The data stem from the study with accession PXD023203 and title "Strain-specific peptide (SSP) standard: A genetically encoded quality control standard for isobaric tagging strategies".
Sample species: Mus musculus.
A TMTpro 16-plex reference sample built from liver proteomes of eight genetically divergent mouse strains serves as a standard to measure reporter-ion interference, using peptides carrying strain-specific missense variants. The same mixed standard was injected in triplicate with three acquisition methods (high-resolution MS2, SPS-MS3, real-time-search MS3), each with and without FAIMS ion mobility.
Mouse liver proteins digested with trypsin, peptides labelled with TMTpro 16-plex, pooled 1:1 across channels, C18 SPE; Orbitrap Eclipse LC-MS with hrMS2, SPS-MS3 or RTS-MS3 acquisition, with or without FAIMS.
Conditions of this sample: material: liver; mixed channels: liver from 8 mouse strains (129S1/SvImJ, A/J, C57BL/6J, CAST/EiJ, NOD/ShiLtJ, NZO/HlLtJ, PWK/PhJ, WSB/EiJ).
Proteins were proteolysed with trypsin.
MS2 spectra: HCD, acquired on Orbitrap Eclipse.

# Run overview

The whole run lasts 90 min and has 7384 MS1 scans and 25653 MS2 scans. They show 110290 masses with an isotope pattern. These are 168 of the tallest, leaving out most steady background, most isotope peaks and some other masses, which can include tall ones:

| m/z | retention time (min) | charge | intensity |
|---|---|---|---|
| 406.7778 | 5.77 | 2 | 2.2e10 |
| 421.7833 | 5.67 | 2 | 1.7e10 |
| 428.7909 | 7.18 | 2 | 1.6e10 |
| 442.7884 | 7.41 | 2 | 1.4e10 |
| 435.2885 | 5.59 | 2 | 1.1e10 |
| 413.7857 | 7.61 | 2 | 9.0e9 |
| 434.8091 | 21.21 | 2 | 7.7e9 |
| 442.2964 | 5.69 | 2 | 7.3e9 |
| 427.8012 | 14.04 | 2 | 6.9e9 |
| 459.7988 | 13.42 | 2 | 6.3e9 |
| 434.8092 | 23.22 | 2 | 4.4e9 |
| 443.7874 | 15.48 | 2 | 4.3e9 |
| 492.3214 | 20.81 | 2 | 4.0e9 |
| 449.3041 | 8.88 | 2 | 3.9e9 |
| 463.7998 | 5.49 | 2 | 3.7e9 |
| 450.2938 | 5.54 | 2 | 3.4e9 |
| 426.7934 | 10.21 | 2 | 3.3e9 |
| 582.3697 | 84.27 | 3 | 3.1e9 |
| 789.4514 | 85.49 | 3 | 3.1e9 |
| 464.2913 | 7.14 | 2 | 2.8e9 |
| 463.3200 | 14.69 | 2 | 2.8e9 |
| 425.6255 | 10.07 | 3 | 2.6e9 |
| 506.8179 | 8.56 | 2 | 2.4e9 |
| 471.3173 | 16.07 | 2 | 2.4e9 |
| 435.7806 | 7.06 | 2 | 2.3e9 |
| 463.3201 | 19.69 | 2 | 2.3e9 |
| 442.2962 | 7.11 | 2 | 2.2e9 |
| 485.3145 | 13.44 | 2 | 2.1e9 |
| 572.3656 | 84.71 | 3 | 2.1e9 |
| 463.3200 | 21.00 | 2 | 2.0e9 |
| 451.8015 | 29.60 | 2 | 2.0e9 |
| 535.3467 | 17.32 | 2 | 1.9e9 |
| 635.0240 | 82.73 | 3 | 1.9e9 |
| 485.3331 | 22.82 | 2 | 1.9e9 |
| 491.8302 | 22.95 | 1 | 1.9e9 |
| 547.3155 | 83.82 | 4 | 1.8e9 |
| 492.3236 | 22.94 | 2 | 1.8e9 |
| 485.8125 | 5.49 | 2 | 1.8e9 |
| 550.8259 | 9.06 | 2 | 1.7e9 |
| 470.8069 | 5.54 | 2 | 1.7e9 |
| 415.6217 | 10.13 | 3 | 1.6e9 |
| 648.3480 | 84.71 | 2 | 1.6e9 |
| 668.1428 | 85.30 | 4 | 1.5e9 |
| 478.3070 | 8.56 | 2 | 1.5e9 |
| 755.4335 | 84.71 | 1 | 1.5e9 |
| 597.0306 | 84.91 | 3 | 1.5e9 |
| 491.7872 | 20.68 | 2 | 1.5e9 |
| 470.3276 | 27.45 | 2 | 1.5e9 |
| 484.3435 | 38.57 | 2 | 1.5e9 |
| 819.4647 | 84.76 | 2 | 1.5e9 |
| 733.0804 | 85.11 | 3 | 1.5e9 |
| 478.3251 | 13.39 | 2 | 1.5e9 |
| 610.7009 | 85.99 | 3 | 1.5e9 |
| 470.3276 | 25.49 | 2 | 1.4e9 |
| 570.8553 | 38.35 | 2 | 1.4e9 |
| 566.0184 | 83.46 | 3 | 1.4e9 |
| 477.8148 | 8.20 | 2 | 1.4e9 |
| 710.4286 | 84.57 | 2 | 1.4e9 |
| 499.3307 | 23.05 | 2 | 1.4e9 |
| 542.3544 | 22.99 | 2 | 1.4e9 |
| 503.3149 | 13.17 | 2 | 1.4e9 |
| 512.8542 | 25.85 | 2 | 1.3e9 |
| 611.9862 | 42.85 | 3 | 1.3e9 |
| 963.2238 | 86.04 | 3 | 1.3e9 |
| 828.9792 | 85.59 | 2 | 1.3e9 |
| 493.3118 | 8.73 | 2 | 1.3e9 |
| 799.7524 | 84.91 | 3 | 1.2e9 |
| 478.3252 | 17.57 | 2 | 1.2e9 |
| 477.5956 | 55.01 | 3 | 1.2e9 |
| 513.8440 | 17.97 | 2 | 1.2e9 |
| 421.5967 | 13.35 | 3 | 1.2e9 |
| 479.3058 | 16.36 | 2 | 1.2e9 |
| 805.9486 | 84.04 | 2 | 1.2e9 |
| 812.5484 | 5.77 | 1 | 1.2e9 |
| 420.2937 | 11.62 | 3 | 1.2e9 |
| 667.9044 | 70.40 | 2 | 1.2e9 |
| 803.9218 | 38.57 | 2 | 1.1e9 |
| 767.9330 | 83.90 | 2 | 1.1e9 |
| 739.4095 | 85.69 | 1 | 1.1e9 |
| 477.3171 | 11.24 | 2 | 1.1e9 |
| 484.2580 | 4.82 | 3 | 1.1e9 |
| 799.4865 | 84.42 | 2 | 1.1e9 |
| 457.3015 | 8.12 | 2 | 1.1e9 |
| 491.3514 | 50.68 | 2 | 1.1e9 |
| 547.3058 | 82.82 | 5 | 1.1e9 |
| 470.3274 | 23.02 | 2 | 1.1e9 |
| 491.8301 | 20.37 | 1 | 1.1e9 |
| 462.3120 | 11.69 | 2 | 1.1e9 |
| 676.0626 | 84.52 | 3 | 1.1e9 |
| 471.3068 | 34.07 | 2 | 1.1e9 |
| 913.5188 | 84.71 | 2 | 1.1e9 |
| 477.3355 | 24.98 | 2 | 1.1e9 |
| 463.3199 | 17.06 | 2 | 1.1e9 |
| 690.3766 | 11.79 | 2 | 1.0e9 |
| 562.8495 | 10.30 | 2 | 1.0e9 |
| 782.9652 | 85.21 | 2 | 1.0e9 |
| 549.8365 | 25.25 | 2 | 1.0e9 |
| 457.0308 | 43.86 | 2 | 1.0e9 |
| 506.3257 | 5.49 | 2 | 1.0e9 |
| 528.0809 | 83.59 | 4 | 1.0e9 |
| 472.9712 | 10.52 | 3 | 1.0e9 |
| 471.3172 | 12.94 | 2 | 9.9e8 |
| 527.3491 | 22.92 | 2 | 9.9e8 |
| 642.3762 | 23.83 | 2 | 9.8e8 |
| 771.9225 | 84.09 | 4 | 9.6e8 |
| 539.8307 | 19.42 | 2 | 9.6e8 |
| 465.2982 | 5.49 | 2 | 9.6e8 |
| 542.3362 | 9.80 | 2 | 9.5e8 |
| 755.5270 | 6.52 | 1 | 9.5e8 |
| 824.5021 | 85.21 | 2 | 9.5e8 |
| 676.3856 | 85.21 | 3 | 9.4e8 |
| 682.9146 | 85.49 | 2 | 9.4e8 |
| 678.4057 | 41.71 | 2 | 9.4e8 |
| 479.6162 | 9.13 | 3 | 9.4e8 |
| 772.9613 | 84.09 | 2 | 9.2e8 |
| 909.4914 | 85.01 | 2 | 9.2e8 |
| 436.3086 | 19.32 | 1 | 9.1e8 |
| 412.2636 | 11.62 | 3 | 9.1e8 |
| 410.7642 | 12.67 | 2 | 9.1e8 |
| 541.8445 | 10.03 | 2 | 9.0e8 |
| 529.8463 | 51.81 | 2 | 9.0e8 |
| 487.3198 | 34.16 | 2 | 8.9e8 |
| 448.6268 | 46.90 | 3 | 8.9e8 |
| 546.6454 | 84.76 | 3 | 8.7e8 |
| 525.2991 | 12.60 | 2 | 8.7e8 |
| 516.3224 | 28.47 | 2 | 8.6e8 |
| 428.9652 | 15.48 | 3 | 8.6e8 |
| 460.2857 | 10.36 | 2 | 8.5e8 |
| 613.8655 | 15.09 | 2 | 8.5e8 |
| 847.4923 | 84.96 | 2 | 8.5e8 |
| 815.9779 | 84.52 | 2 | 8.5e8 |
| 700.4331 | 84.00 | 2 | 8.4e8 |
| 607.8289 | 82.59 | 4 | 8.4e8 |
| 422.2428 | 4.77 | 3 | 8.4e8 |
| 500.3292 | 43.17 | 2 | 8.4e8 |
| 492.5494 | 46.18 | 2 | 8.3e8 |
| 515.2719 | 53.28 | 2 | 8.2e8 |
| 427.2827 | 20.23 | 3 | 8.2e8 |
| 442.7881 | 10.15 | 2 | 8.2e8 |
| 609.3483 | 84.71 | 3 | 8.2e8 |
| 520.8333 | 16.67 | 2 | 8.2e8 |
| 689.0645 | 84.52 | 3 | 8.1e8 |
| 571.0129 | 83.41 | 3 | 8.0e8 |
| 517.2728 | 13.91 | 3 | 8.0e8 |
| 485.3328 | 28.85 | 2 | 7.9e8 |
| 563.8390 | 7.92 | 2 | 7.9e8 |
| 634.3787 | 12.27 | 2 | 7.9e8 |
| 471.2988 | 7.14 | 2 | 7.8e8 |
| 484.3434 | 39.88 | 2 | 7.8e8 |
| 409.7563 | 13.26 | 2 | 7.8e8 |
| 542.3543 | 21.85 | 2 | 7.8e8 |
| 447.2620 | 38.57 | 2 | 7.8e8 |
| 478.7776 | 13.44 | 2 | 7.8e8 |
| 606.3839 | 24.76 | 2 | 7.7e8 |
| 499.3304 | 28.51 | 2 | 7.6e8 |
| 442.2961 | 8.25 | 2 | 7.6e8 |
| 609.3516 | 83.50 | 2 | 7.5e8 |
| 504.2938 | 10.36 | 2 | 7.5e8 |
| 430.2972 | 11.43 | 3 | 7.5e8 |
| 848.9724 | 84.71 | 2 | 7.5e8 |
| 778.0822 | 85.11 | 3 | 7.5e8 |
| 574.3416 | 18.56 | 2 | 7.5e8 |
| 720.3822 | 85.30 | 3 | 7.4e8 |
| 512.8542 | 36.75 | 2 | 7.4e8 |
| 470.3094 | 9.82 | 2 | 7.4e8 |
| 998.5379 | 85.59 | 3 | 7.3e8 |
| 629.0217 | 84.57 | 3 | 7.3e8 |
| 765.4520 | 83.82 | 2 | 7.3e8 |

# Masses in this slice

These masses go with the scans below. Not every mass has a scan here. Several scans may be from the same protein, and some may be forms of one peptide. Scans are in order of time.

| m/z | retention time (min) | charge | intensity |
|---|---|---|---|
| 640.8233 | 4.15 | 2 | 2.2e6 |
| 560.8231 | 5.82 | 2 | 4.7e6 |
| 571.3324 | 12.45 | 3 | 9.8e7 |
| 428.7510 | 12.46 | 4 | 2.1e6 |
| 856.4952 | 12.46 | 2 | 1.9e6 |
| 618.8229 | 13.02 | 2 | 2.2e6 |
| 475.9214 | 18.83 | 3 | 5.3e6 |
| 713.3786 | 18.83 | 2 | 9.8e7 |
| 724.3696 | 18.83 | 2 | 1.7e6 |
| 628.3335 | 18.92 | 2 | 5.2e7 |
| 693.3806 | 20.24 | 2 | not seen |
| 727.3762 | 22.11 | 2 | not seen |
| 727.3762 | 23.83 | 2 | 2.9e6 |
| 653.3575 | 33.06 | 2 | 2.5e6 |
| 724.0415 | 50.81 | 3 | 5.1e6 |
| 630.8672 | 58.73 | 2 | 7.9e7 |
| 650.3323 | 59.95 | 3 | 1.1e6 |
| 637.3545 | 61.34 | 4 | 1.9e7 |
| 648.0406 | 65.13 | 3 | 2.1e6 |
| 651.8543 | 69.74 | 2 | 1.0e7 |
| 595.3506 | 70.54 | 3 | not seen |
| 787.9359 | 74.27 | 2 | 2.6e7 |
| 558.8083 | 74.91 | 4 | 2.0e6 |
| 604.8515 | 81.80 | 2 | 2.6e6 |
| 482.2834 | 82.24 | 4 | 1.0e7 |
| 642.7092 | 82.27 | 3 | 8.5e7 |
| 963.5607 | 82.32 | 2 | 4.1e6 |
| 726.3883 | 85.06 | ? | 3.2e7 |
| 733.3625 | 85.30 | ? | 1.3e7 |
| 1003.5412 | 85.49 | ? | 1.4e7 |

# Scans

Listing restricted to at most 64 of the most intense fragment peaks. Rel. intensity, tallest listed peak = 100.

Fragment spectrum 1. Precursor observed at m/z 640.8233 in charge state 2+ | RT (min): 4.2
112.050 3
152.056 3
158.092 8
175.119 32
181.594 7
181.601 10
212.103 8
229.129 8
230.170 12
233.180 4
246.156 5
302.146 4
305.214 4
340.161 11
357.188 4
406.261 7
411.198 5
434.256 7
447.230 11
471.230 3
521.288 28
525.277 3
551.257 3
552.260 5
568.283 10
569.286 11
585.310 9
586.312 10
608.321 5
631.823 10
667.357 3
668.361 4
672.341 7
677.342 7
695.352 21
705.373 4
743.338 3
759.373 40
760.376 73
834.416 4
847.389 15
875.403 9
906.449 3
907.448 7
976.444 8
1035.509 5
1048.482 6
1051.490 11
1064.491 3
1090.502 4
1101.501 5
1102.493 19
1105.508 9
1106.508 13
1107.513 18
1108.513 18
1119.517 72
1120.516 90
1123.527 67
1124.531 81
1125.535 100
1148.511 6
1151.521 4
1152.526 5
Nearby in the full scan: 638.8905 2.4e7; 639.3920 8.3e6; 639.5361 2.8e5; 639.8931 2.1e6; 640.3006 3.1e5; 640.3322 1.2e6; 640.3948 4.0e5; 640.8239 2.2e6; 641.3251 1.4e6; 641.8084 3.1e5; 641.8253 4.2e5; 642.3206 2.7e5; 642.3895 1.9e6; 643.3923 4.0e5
Candidates:
* (+304.21)-ESPSEQGSR (0.90)
From: Calmin (Clmn, Q8C5W0)
Marked peaks:
  175.12 y1
  447.23 y4
  847.39 y8
  434.26 b1
  521.29 b2
  705.37 b4
  834.42 b5
  158.09 y1-NH3
  302.15 y3-NH3
  743.34 y7-NH3
  406.26 a1
  631.82 parent-H2O²⁺
  305.21 intact tag
Looks chimeric with: (+304.21)-TDSSPNQAR (2+), giving y2 246.16, y5 585.31, b3 608.32, y6 672.34, b4 695.35, y7 759.37, b6 906.45

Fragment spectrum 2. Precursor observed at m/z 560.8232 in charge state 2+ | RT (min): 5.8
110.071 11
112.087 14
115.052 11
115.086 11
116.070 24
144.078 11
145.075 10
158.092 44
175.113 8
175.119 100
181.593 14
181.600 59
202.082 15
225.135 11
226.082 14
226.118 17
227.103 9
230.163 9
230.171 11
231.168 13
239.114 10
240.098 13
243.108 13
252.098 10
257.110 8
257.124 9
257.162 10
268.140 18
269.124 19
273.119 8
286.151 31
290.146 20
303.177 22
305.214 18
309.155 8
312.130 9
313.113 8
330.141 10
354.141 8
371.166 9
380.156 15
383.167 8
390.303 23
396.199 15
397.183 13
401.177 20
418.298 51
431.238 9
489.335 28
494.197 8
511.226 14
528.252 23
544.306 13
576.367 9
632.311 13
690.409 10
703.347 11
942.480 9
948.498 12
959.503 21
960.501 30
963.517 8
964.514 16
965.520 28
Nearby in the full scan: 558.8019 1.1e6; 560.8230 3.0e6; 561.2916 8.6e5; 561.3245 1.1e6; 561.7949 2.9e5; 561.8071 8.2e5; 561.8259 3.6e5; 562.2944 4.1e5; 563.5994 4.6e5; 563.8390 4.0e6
Candidates:
* (+304.21)-IASNQQR (0.98)
From: Sarcosine dehydrogenase, mitochondrial (Sardh, Q99LB7)
Marked peaks:
  175.12 y1
  303.18 y2
  431.24 y3
  632.31 y5
  703.35 y6
  418.30 b1
  489.34 b2
  576.37 b3
  690.41 b4
  158.09 y1-NH3
  286.15 y2-NH3
  528.25 y4-NH3
  390.30 a1
  273.12 ASN internal
  312.13 SNQ-H2O internal
  330.14 SNQ internal
  371.17 NQQ internal
  401.18 ASNQ internal
  112.09 immonium R-NH3
  305.21 intact tag

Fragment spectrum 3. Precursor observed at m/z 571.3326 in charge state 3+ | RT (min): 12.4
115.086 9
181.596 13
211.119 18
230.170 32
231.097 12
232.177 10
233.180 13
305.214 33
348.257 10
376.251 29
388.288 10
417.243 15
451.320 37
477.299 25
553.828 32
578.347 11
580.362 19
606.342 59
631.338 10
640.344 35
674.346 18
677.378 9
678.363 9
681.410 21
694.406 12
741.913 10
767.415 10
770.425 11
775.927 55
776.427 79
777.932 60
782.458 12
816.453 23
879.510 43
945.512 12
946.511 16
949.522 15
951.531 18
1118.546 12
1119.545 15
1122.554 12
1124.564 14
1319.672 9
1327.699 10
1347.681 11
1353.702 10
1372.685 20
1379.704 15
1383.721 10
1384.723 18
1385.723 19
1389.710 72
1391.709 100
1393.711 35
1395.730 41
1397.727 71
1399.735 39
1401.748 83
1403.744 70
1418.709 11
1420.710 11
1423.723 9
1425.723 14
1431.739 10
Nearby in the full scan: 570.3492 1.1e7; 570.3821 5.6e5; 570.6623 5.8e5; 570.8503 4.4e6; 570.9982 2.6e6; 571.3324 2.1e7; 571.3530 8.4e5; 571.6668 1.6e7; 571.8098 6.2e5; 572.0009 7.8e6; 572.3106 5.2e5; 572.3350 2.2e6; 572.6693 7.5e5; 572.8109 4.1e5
Candidates:
* (+304.21)-ATEARPTTEK(+304.21) (0.99)
From: Sarcosine dehydrogenase, mitochondrial (Sardh, Q99LB7)
Marked peaks:
  451.32 y1
  580.36 y2
  681.41 y3
  782.46 y4
  879.51 y5
  553.83 y7²⁺
  376.25 b1
  477.30 b2
  606.34 b3
  677.38 b4
  417.24 b5²⁺
  631.34 b9²⁺
  816.45 b5-NH3
  348.26 a1
  578.35 a3
  305.21 intact tag

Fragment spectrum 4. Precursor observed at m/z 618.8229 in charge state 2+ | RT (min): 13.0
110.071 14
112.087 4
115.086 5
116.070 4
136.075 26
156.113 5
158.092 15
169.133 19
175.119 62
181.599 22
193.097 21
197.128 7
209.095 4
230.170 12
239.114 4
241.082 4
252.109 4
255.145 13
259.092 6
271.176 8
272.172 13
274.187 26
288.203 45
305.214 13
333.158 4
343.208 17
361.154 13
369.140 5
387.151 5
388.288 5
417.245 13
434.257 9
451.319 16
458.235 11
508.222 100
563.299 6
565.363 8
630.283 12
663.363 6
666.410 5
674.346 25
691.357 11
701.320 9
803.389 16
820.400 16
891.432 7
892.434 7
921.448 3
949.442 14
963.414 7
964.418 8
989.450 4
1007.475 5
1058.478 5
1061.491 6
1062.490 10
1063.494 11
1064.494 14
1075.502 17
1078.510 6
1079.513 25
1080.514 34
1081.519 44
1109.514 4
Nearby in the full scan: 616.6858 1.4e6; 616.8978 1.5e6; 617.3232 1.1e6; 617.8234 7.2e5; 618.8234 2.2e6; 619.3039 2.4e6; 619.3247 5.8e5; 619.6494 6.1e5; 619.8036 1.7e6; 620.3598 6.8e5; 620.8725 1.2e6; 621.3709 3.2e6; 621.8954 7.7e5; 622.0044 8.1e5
Candidates:
* (+304.21)-EEGAEELR (0.85)
From: Cis-retinol/3alpha hydroxysterol short-chain dehydrogenase-like protein (Rdh16f2, Q8K3M1)
Marked peaks:
  175.12 y1
  288.20 y2
  417.25 y3
  674.35 y6
  803.39 y7
  434.26 b1
  563.30 b2
  691.36 b4
  820.40 b5
  949.44 b6
  158.09 y1-NH3
  271.18 y2-NH3
  663.36 a4
  921.45 a6
  387.15 EGAE internal
  112.09 immonium R-NH3
  305.21 intact tag

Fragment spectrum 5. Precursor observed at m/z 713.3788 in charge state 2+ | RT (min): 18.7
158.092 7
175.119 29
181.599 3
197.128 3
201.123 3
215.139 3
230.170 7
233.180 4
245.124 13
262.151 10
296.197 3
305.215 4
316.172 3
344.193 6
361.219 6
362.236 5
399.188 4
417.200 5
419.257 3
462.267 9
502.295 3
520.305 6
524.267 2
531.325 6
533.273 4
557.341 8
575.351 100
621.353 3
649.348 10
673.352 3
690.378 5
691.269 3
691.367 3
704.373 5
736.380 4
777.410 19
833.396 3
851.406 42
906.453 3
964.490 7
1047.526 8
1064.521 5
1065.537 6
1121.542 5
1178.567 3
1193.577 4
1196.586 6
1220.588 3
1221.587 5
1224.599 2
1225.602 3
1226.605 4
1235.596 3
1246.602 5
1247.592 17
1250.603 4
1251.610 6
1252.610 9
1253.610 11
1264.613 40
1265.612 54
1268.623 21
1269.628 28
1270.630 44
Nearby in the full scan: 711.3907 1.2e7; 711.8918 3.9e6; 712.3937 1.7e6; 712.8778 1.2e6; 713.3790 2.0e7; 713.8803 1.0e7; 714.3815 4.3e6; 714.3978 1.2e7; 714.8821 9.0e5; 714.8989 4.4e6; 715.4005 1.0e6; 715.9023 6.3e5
Candidates:
* (+304.21)-GGTESDLTVSR (0.99)
From: Sarcosine dehydrogenase, mitochondrial (Sardh, Q99LB7)
Marked peaks:
  175.12 y1
  262.15 y2
  361.22 y3
  462.27 y4
  575.35 y5
  690.38 y6
  777.41 y7
  906.45 y8
  1064.52 y10
  362.24 b1
  419.26 b2
  520.31 b3
  649.35 b4
  736.38 b5
  851.41 b6
  964.49 b7
  1065.54 b8
  158.09 y1-NH3
  245.12 y2-NH3
  344.19 y3-NH3
  557.34 y5-H2O
  673.35 y6-NH3
  502.30 b3-H2O
  833.40 b6-H2O
  1047.53 b8-H2O
  621.35 a4
  704.37 parent-H2O²⁺
  197.13 LT-H2O internal
  201.12 TV internal
  215.14 LT internal
  417.20 SDLT internal
  305.22 intact tag

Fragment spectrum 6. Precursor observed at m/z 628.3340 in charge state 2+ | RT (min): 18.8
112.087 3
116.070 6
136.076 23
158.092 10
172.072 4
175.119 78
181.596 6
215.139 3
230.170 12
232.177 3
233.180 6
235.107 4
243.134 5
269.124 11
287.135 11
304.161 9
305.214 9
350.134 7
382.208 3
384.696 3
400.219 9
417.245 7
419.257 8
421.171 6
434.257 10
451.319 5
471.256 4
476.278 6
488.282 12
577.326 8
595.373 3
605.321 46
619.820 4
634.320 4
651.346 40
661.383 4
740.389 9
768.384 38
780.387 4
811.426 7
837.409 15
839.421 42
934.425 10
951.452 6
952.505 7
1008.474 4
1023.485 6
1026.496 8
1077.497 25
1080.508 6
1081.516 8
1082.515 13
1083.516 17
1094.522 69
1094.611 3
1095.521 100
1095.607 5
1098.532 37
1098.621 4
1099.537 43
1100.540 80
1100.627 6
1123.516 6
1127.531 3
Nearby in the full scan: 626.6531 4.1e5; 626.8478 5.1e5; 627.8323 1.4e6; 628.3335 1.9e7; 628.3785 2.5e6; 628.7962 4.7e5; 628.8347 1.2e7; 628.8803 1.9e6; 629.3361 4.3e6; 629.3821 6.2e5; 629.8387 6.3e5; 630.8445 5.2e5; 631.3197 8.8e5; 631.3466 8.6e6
Candidates:
* (+304.21)-NGEYALER (0.99)
From: Sarcosine dehydrogenase, mitochondrial (Sardh, Q99LB7)
Marked peaks:
  175.12 y1
  304.16 y2
  417.25 y3
  488.28 y4
  651.35 y5
  780.39 y6
  837.41 y7
  419.26 b1
  476.28 b2
  605.32 b3
  768.38 b4
  839.42 b5
  952.51 b6
  158.09 y1-NH3
  287.14 y2-NH3
  400.22 y3-NH3
  471.26 y4-NH3
  634.32 y5-NH3
  577.33 a3
  740.39 a4
  811.43 a5
  619.82 parent-NH3²⁺
  350.13 GEY internal
  421.17 GEYA internal
  112.09 immonium R-NH3
  136.08 immonium Y
  305.21 intact tag

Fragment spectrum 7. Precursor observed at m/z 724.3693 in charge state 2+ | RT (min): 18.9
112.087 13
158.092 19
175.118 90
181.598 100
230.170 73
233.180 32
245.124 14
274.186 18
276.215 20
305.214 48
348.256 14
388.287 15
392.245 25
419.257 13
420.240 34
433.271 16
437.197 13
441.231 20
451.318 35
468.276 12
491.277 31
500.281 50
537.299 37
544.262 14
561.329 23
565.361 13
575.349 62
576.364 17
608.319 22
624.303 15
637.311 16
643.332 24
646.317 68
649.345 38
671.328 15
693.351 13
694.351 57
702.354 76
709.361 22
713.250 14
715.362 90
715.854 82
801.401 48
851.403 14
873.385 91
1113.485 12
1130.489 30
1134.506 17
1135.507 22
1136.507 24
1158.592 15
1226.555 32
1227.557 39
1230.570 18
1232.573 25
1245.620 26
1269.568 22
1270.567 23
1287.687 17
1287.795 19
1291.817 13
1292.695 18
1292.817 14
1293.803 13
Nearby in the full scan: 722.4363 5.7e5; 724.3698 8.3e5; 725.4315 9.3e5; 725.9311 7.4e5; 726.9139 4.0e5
Candidates:
* (+304.21)-GGTESDLTVSR with a sodium ion in place of a proton (+21.982 Da) (unlocalised) (0.40)
From: Sarcosine dehydrogenase, mitochondrial (Sardh, Q99LB7), if the peptide is right
Marked peaks:
  175.12 y1
  575.35 y5
  419.26 b2
  649.35 b4
  873.39 b6
  158.09 y1-NH3
  245.12 y2-NH3
  694.35 y6-H2O
  715.36 parent-H2O²⁺
  715.85 parent-NH3²⁺
  112.09 immonium R-NH3
  305.21 intact tag

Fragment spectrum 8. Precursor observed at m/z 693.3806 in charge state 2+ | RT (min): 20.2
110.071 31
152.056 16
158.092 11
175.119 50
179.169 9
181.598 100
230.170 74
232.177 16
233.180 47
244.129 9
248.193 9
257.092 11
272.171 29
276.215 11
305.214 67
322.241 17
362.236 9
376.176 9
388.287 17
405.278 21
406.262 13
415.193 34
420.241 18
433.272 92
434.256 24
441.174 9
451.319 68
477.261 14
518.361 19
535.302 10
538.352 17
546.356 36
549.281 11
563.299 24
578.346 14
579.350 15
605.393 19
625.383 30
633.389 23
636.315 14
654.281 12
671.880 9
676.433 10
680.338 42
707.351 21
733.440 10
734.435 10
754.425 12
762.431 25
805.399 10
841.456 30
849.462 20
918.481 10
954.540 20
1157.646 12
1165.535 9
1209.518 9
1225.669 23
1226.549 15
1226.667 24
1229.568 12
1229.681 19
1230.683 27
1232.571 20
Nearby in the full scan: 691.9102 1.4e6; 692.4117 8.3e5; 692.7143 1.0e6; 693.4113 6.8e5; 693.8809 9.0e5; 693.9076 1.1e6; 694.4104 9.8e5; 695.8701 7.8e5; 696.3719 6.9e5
Candidates: unidentified

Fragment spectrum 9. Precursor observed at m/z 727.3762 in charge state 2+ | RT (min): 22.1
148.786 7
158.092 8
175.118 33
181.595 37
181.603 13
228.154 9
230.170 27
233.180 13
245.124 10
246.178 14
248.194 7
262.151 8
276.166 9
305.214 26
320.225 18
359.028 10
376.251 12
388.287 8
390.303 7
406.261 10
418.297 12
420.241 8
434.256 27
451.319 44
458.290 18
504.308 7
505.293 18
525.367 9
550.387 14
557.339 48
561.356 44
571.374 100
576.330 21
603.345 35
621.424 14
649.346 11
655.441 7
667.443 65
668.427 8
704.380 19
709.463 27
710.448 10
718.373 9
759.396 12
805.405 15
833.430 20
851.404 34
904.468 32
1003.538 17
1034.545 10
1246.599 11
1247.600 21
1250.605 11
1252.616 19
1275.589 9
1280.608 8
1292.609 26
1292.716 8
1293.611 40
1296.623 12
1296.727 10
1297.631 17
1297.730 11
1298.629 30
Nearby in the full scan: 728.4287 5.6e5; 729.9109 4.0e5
Candidates:
* (+304.21)-GGTESDLT(+27.99)VSR (0.40)
From: Sarcosine dehydrogenase, mitochondrial (Sardh, Q99LB7), if the peptide is right
Marked peaks:
  175.12 y1
  262.15 y2
  603.35 y5
  718.37 y6
  805.41 y7
  649.35 b4
  851.40 b6
  158.09 y1-NH3
  245.12 y2-NH3
  305.21 intact tag

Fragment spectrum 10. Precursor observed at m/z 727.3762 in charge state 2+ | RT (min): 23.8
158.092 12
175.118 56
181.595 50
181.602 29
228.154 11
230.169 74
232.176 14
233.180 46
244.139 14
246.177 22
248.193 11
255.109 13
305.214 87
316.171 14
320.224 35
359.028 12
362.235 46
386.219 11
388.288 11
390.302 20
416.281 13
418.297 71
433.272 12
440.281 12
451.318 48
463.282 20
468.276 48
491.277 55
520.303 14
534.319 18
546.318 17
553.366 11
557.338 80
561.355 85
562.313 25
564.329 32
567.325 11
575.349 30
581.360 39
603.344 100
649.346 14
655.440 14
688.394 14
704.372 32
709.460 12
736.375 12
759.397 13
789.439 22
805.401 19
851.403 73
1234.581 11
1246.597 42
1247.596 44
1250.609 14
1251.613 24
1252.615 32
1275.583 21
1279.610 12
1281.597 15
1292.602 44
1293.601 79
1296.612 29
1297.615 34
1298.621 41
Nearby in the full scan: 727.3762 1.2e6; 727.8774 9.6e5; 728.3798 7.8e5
Candidates:
* (+304.21)-GGTESDLTVS(+27.99)R (0.45)
* (+304.21)-GGTESDLT(+27.99)VSR (0.40)
From: Sarcosine dehydrogenase, mitochondrial (Sardh, Q99LB7)
Marked peaks, assuming the first:
  175.12 y1
  603.34 y5
  805.40 y7
  362.24 b1
  520.30 b3
  649.35 b4
  736.38 b5
  851.40 b6
  158.09 y1-NH3
  305.21 intact tag

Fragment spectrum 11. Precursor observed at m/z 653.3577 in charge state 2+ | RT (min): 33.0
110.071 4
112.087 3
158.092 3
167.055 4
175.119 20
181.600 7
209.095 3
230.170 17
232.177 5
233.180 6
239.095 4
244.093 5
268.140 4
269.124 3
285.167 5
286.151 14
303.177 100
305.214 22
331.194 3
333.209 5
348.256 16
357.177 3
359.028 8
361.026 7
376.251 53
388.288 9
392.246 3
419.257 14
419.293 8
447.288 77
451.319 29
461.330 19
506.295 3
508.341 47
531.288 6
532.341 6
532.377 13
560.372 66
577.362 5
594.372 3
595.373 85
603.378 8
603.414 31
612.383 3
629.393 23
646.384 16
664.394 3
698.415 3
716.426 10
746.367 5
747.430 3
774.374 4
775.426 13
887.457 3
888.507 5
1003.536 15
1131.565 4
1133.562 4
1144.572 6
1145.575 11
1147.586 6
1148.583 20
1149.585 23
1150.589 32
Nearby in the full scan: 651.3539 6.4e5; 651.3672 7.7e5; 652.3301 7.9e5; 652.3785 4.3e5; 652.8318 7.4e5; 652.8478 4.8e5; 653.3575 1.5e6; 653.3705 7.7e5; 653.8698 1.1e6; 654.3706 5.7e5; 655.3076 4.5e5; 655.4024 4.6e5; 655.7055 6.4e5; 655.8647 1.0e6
Candidates:
* (+304.21)-NLNELDQR (0.99)
From: Cis-retinol/3alpha hydroxysterol short-chain dehydrogenase-like protein (Rdh16f2, Q8K3M1)
Marked peaks:
  175.12 y1
  303.18 y2
  531.29 y4
  774.37 y6
  887.46 y7
  419.26 b1
  532.34 b2
  646.38 b3
  775.43 b4
  888.51 b5
  1003.54 b6
  158.09 y1-NH3
  285.17 y2-H2O
  286.15 y2-NH3
  747.43 a4
  357.18 LNE internal
  112.09 immonium R-NH3
  305.21 intact tag

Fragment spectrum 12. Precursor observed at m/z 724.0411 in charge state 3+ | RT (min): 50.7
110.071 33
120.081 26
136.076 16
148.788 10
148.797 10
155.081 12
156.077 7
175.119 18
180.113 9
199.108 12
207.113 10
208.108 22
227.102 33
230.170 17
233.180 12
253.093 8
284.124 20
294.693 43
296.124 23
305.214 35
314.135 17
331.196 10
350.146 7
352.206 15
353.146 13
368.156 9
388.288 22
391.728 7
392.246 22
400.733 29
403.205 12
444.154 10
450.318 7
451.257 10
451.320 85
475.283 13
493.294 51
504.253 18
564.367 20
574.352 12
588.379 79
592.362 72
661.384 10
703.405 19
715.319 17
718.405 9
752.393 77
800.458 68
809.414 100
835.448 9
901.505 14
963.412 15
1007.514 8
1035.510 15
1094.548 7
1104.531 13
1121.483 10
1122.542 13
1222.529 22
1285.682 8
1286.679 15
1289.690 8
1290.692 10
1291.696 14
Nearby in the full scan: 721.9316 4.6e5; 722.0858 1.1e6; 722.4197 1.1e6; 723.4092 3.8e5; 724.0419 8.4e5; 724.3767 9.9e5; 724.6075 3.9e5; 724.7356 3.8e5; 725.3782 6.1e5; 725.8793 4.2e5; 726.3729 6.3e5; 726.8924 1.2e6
Candidates:
* (+304.21)-STVC(+57.02)GPESFTPDHK(+304.21) (0.99)
From: Sarcosine dehydrogenase, mitochondrial (Sardh, Q99LB7)
Marked peaks:
  451.32 y1
  588.38 y2
  294.69 y2²⁺
  703.41 y3
  352.21 y3²⁺
  800.46 y4
  400.73 y4²⁺
  901.51 y5
  451.26 y5²⁺
  392.25 b1
  493.29 b2
  592.36 b3
  752.39 b4
  809.41 b5
  1035.51 b7
  1122.54 b8
  391.73 y4-H2O²⁺
  475.28 b2-H2O
  574.35 b3-H2O
  1104.53 b8-H2O
  564.37 a3
  1007.51 a7
  1094.55 a8
  155.08 GP internal
  199.11 TP internal
  227.10 PE internal
  253.09 DH internal
  284.12 GPE internal
  296.12 PES-H2O internal
  314.14 PES internal
  350.15 PDH internal
  444.15 C(+57.02)GPE internal
  110.07 immonium H
  120.08 immonium F
  305.21 intact tag

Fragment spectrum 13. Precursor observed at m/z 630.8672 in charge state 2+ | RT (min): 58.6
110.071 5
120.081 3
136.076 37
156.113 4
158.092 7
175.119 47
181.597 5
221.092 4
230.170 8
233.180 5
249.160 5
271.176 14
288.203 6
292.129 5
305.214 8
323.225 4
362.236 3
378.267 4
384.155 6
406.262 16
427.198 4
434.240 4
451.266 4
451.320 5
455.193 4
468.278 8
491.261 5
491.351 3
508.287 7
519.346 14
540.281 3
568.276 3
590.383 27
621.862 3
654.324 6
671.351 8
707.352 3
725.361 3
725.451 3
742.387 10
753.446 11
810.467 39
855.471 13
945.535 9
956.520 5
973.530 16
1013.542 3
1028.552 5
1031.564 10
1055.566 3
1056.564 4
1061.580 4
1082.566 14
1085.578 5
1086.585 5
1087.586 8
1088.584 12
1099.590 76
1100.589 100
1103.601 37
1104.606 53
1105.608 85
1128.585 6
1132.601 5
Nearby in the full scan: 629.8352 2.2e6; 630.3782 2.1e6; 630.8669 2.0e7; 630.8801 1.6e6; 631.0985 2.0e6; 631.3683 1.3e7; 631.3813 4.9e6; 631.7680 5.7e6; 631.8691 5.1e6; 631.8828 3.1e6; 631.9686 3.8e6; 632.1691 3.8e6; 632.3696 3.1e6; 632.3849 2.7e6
Candidates:
* (+304.21)-TIAYGYIR (0.99)
From: Sarcosine dehydrogenase, mitochondrial (Sardh, Q99LB7)
Marked peaks:
  175.12 y1
  288.20 y2
  451.27 y3
  508.29 y4
  671.35 y5
  742.39 y6
  855.47 y7
  406.26 b1
  519.35 b2
  590.38 b3
  753.45 b4
  810.47 b5
  973.53 b6
  158.09 y1-NH3
  271.18 y2-NH3
  434.24 y3-NH3
  491.26 y4-NH3
  654.32 y5-NH3
  725.36 y6-NH3
  378.27 a1
  491.35 a2
  725.45 a4
  945.54 a6
  621.86 parent-H2O²⁺
  292.13 AYG internal
  384.16 YGY internal
  455.19 AYGY internal
  136.08 immonium Y
  305.21 intact tag

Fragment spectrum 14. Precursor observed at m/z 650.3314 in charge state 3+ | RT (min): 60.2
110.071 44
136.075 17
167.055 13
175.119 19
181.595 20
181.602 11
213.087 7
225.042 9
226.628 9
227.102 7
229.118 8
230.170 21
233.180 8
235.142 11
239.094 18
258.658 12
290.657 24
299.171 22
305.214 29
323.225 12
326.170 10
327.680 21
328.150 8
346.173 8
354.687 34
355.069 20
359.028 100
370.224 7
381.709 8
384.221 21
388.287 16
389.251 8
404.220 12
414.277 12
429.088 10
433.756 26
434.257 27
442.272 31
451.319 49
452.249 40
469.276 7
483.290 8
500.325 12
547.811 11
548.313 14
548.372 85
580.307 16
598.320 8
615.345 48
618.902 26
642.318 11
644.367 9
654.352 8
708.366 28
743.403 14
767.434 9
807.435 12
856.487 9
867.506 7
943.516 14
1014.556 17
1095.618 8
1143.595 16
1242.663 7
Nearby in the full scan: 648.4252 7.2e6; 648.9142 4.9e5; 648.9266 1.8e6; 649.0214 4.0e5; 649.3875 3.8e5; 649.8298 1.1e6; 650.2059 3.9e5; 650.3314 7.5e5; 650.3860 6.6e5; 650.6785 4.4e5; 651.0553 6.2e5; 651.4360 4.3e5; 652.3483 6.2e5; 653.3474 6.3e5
Candidates:
* (+304.21)-M(+15.99)AGPEEM(+15.99)SSLEK(+304.21) (0.40)
From: Centrosome-associated protein ALMS1 (Alms1, Q8K4E0), if the peptide is right
Marked peaks:
  451.32 y1
  867.51 y5
  434.26 y5²⁺
  1014.56 y6
  1143.60 y7
  452.25 b1
  580.31 b3
  305.21 intact tag

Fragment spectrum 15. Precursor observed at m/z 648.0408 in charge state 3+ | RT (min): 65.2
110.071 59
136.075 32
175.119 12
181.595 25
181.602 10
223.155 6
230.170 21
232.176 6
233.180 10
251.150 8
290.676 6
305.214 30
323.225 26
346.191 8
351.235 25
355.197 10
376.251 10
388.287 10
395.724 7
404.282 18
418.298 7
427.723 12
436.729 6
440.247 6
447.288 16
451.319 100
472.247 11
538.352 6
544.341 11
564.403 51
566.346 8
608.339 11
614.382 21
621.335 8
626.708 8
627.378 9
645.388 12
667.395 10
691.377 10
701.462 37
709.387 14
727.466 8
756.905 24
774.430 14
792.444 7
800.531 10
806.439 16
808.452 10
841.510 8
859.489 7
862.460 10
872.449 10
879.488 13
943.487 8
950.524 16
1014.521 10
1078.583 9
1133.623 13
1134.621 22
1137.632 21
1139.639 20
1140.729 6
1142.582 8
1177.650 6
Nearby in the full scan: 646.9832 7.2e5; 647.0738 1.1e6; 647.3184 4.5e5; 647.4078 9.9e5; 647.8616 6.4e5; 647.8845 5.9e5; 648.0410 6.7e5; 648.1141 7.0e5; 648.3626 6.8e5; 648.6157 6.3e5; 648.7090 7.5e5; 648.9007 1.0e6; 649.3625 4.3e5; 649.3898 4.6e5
Candidates:
* (+304.21)-M(+15.99)GVTYAAQVHLK(+304.21) (0.99)
From: Sarcosine dehydrogenase, mitochondrial (Sardh, Q99LB7)
Marked peaks:
  451.32 y1
  564.40 y2
  701.46 y3
  351.24 y3²⁺
  800.53 y4
  608.34 b3
  709.39 b4
  872.45 b5
  943.49 b6
  1014.52 b7
  1142.58 b8
  544.34 b3-CH4SO
  645.39 b4-CH4SO
  691.38 b4-H2O
  808.45 b5-CH4SO
  879.49 b6-CH4SO
  950.52 b7-CH4SO
  1078.58 b8-CH4SO
  1177.65 b9-CH4SO
  626.71 parent-CH4SO³⁺
  110.07 immonium H
  136.08 immonium Y
  305.21 intact tag

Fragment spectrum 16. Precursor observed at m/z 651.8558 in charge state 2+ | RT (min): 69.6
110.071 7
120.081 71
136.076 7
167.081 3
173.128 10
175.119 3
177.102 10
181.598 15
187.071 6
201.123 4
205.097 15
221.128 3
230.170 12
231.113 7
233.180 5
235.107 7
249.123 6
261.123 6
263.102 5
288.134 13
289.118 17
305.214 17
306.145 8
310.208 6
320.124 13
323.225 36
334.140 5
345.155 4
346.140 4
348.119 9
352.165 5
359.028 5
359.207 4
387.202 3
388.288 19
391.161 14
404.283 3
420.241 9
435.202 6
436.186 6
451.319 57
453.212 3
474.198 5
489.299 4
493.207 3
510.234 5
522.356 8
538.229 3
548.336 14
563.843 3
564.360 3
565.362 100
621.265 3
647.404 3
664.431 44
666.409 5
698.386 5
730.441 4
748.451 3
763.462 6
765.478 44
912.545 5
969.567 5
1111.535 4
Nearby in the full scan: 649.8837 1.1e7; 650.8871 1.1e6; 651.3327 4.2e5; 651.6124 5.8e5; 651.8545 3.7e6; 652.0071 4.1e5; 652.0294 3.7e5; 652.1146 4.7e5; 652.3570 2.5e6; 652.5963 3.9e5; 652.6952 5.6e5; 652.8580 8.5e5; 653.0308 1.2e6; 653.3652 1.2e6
Candidates:
* ADFGFTVNK(+304.21) (0.99)
From: Sarcosine dehydrogenase, mitochondrial (Sardh, Q99LB7)
Marked peaks:
  451.32 y1
  565.36 y2
  664.43 y3
  765.48 y4
  912.55 y5
  969.57 y6
  187.07 b2
  334.14 b3
  391.16 b4
  538.23 b5
  548.34 y2-NH3
  647.40 y3-NH3
  748.45 y4-NH3
  621.27 b6-H2O
  306.15 a3
  510.23 a5
  173.13 TV-CO internal
  177.10 FG-CO internal
  201.12 TV internal
  205.10 FG internal
  221.13 FT-CO internal
  231.11 FT-H2O internal
  235.11 DF-CO internal
  249.12 FT internal
  263.10 DF internal
  320.12 DFG internal
  352.17 FGF internal
  453.21 FGFT internal
  120.08 immonium F
  305.21 intact tag

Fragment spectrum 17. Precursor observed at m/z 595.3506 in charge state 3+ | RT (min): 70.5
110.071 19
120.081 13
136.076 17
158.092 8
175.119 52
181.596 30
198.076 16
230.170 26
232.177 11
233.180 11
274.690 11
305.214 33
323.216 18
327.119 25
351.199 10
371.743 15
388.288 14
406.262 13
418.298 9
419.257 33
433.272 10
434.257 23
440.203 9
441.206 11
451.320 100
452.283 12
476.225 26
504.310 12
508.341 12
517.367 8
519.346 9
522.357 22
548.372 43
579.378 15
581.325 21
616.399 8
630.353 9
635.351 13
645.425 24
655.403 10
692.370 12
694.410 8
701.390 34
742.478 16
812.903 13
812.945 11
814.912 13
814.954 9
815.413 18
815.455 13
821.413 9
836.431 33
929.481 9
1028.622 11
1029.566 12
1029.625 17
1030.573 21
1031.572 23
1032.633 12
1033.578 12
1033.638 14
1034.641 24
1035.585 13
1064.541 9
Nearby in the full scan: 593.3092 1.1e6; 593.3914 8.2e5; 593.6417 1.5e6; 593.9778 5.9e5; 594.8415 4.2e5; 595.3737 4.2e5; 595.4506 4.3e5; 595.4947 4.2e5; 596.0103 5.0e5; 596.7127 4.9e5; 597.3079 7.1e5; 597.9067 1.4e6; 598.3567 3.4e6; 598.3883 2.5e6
Candidates:
* (+304.21)-NPNAPMLPPPK(+304.21) (0.99)
From: U2 snRNP-associated SURP motif-containing protein (U2surp, Q6NV83)
Marked peaks:
  451.32 y1
  548.37 y2
  274.69 y2²⁺
  645.43 y3
  323.22 y3²⁺
  742.48 y4
  371.74 y4²⁺
  419.26 b1
  630.35 b3
  701.39 b4
  929.48 b6
  305.21 intact tag

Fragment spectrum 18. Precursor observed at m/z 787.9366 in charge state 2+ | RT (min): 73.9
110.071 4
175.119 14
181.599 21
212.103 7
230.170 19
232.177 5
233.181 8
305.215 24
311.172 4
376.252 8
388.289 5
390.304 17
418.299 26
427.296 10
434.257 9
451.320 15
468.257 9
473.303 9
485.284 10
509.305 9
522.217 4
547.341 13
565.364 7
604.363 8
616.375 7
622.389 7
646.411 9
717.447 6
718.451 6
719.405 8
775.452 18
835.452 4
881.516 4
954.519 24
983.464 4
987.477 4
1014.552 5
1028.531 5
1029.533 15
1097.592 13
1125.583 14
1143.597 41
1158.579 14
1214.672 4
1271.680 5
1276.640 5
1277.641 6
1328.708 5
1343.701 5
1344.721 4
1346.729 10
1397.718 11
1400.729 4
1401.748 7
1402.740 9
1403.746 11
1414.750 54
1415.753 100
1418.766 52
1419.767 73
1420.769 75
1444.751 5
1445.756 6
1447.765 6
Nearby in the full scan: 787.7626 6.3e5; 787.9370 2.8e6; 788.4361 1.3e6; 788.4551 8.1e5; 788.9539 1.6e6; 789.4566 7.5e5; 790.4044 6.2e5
Candidates:
* (+304.21)-IEGIQNMPNVR (0.90)
From: Sarcosine dehydrogenase, mitochondrial (Sardh, Q99LB7)
Marked peaks:
  175.12 y1
  485.28 y4
  1028.53 y9
  418.30 b1
  547.34 b2
  604.36 b3
  717.45 b4
  468.26 y4-NH3
  390.30 a1
  305.22 intact tag

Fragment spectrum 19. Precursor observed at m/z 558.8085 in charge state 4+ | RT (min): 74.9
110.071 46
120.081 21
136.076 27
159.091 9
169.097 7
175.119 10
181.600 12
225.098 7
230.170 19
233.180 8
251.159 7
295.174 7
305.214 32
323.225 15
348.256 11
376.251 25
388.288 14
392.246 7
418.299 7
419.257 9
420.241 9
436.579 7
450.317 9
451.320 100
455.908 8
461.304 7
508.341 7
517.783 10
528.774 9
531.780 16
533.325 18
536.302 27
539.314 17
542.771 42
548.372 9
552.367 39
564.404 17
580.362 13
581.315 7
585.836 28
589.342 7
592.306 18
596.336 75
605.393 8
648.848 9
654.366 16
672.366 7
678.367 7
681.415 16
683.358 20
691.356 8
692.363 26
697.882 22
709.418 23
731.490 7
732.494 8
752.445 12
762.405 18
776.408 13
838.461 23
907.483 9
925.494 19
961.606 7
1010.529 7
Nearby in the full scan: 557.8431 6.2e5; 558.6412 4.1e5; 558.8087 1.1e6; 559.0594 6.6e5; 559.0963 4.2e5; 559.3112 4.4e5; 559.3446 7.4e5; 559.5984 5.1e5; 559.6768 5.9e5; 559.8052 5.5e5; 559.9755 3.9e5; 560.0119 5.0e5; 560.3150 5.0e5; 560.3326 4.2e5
Candidates: none found

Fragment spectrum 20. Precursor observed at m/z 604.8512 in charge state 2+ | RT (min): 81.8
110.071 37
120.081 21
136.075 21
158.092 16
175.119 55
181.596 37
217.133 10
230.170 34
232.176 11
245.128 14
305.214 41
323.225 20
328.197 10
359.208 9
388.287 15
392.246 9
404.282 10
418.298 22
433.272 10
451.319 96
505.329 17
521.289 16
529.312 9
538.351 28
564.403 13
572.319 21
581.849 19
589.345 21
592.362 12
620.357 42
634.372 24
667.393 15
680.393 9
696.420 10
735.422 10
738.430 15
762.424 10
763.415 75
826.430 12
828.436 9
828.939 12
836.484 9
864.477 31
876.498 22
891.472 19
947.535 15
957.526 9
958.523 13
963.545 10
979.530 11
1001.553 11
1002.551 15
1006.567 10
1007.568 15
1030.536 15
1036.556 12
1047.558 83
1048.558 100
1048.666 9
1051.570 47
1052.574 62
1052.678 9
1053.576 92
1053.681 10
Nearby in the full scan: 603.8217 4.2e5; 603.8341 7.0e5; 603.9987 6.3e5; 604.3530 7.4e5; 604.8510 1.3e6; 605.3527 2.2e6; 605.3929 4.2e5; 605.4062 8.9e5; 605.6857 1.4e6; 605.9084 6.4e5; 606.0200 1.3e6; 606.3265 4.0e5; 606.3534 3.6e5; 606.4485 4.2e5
Candidates:
* (+304.21)-TS(+27.99)VPFLGR (0.50)
* (+304.21)-T(+27.99)SVPFLGR (0.40)
From: Sarcosine dehydrogenase, mitochondrial (Sardh, Q99LB7)
Marked peaks, assuming the first:
  175.12 y1
  589.35 y5
  521.29 b2
  620.36 b3
  864.48 b5
  158.09 y1-NH3
  328.20 y3-NH3
  572.32 y5-NH3
  592.36 a3
  836.48 a5
  120.08 immonium F
  305.21 intact tag

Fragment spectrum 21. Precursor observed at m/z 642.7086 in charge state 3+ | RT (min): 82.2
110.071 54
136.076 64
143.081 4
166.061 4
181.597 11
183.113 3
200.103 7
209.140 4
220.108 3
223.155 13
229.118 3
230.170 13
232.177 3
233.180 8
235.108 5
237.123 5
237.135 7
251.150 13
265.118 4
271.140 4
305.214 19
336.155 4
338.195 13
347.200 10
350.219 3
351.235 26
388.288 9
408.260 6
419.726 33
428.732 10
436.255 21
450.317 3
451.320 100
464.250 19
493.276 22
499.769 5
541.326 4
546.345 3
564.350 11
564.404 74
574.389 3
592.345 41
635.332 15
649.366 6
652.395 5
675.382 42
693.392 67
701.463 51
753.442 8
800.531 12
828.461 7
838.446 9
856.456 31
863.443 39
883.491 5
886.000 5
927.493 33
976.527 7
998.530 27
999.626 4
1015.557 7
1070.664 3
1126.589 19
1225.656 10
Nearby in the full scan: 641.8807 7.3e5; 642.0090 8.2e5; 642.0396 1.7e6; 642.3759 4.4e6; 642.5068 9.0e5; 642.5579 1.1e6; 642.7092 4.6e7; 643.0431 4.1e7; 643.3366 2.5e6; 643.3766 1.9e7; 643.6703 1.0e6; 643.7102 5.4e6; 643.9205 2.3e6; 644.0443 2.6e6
Compared with scan 15, this peptide measures about 16.00 Da lighter. The peaks in common include scan 15's y1, y2, y3, y3²⁺ and y4. Shifted by that mass: scan 15's b3 to 592.35, b4 to 693.39, b5 to 856.46, b6 to 927.49, b7 to 998.53.
Candidates:
* (+304.21)-MGVTYAAQVHLK(+304.21) (0.99)
From: Sarcosine dehydrogenase, mitochondrial (Sardh, Q99LB7)
Marked peaks:
  451.32 y1
  564.40 y2
  701.46 y3
  351.24 y3²⁺
  800.53 y4
  999.63 y6
  1070.66 y7
  436.26 b1
  493.28 b2
  592.35 b3
  693.39 b4
  856.46 b5
  927.49 b6
  998.53 b7
  1126.59 b8
  1225.66 b9
  675.38 b4-H2O
  838.45 b5-H2O
  408.26 a1
  564.35 a3
  828.46 a5
  143.08 AA internal
  200.10 AQ internal
  209.14 VH-CO internal
  223.16 HL-CO internal
  235.11 YA internal
  237.12 TY-CO internal
  237.14 VH internal
  251.15 HL internal
  265.12 TY internal
  271.14 AAQ internal
  336.16 TYA internal
  350.22 VHL internal
  110.07 immonium H
  136.08 immonium Y
  305.21 intact tag

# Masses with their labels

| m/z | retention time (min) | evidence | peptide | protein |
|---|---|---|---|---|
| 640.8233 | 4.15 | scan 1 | (+304.21)-ESPSEQGSR | Clmn |
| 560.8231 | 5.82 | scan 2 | (+304.21)-IASNQQR | Sardh |
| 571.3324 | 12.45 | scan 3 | (+304.21)-ATEARPTTEK(+304.21) | Sardh |
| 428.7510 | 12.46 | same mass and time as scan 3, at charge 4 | (+304.21)-ATEARPTTEK(+304.21) | Sardh |
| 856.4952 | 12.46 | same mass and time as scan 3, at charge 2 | (+304.21)-ATEARPTTEK(+304.21) | Sardh |
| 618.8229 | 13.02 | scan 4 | (+304.21)-EEGAEELR | Rdh16f2 |
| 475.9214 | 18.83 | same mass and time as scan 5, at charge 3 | (+304.21)-GGTESDLTVSR | Sardh |
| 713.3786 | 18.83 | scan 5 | (+304.21)-GGTESDLTVSR | Sardh |
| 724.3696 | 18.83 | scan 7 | (+304.21)-GGTESDLTVSR with a sodium ion in place of a proton (+21.982 Da); the site is not settled (only a guess) | Sardh, if the peptide is right |
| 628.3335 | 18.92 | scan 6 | (+304.21)-NGEYALER | Sardh |
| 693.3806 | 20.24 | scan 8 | not assigned | - |
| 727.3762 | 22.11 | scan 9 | (+304.21)-GGTESDLT(+27.99)VSR (only a guess) | Sardh, if the peptide is right |
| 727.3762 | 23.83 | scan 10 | (+304.21)-GGTESDLTVS(+27.99)R (site uncertain) | Sardh |
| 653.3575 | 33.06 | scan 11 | (+304.21)-NLNELDQR | Rdh16f2 |
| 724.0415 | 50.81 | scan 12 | (+304.21)-STVC(+57.02)GPESFTPDHK(+304.21) | Sardh |
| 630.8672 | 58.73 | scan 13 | (+304.21)-TIAYGYIR | Sardh |
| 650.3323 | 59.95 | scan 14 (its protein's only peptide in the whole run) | (+304.21)-M(+15.99)AGPEEM(+15.99)SSLEK(+304.21) (only a guess) | Alms1, if the peptide is right (rests on one peptide) |
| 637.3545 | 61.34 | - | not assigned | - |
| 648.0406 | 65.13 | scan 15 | (+304.21)-M(+15.99)GVTYAAQVHLK(+304.21) | Sardh |
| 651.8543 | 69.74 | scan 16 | ADFGFTVNK(+304.21) | Sardh |
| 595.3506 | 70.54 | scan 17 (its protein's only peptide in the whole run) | (+304.21)-NPNAPMLPPPK(+304.21) | U2surp (rests on one peptide) |
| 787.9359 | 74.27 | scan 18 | (+304.21)-IEGIQNMPNVR | Sardh |
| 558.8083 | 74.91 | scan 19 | not assigned | - |
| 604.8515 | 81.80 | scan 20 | (+304.21)-TS(+27.99)VPFLGR (site uncertain) | Sardh |
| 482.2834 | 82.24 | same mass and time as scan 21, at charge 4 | (+304.21)-MGVTYAAQVHLK(+304.21) | Sardh |
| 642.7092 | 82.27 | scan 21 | (+304.21)-MGVTYAAQVHLK(+304.21) | Sardh |
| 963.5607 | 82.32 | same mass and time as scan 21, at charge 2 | (+304.21)-MGVTYAAQVHLK(+304.21) | Sardh |
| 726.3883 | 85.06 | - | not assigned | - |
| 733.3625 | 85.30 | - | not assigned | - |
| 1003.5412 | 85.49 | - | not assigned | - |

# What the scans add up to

- Scans 2, 3, 5, 6, 10, 12, 13, 15, 16, 18, 20 and 21: 10 peptides of Sarcosine dehydrogenase, mitochondrial (Sardh, Q99LB7). These scans cover residues 29-38, 156-162, 302-312, 379-392, 616-626, 804-811, 856-872 and 886-905 of its 919 residues. Scans 7 and 9 may belong here too.
- Scans 4 and 11: 2 peptides of Cis-retinol/3alpha hydroxysterol short-chain dehydrogenase-like protein (Rdh16f2, Q8K3M1). These scans cover residues 63-70 and 250-257 of its 318 residues.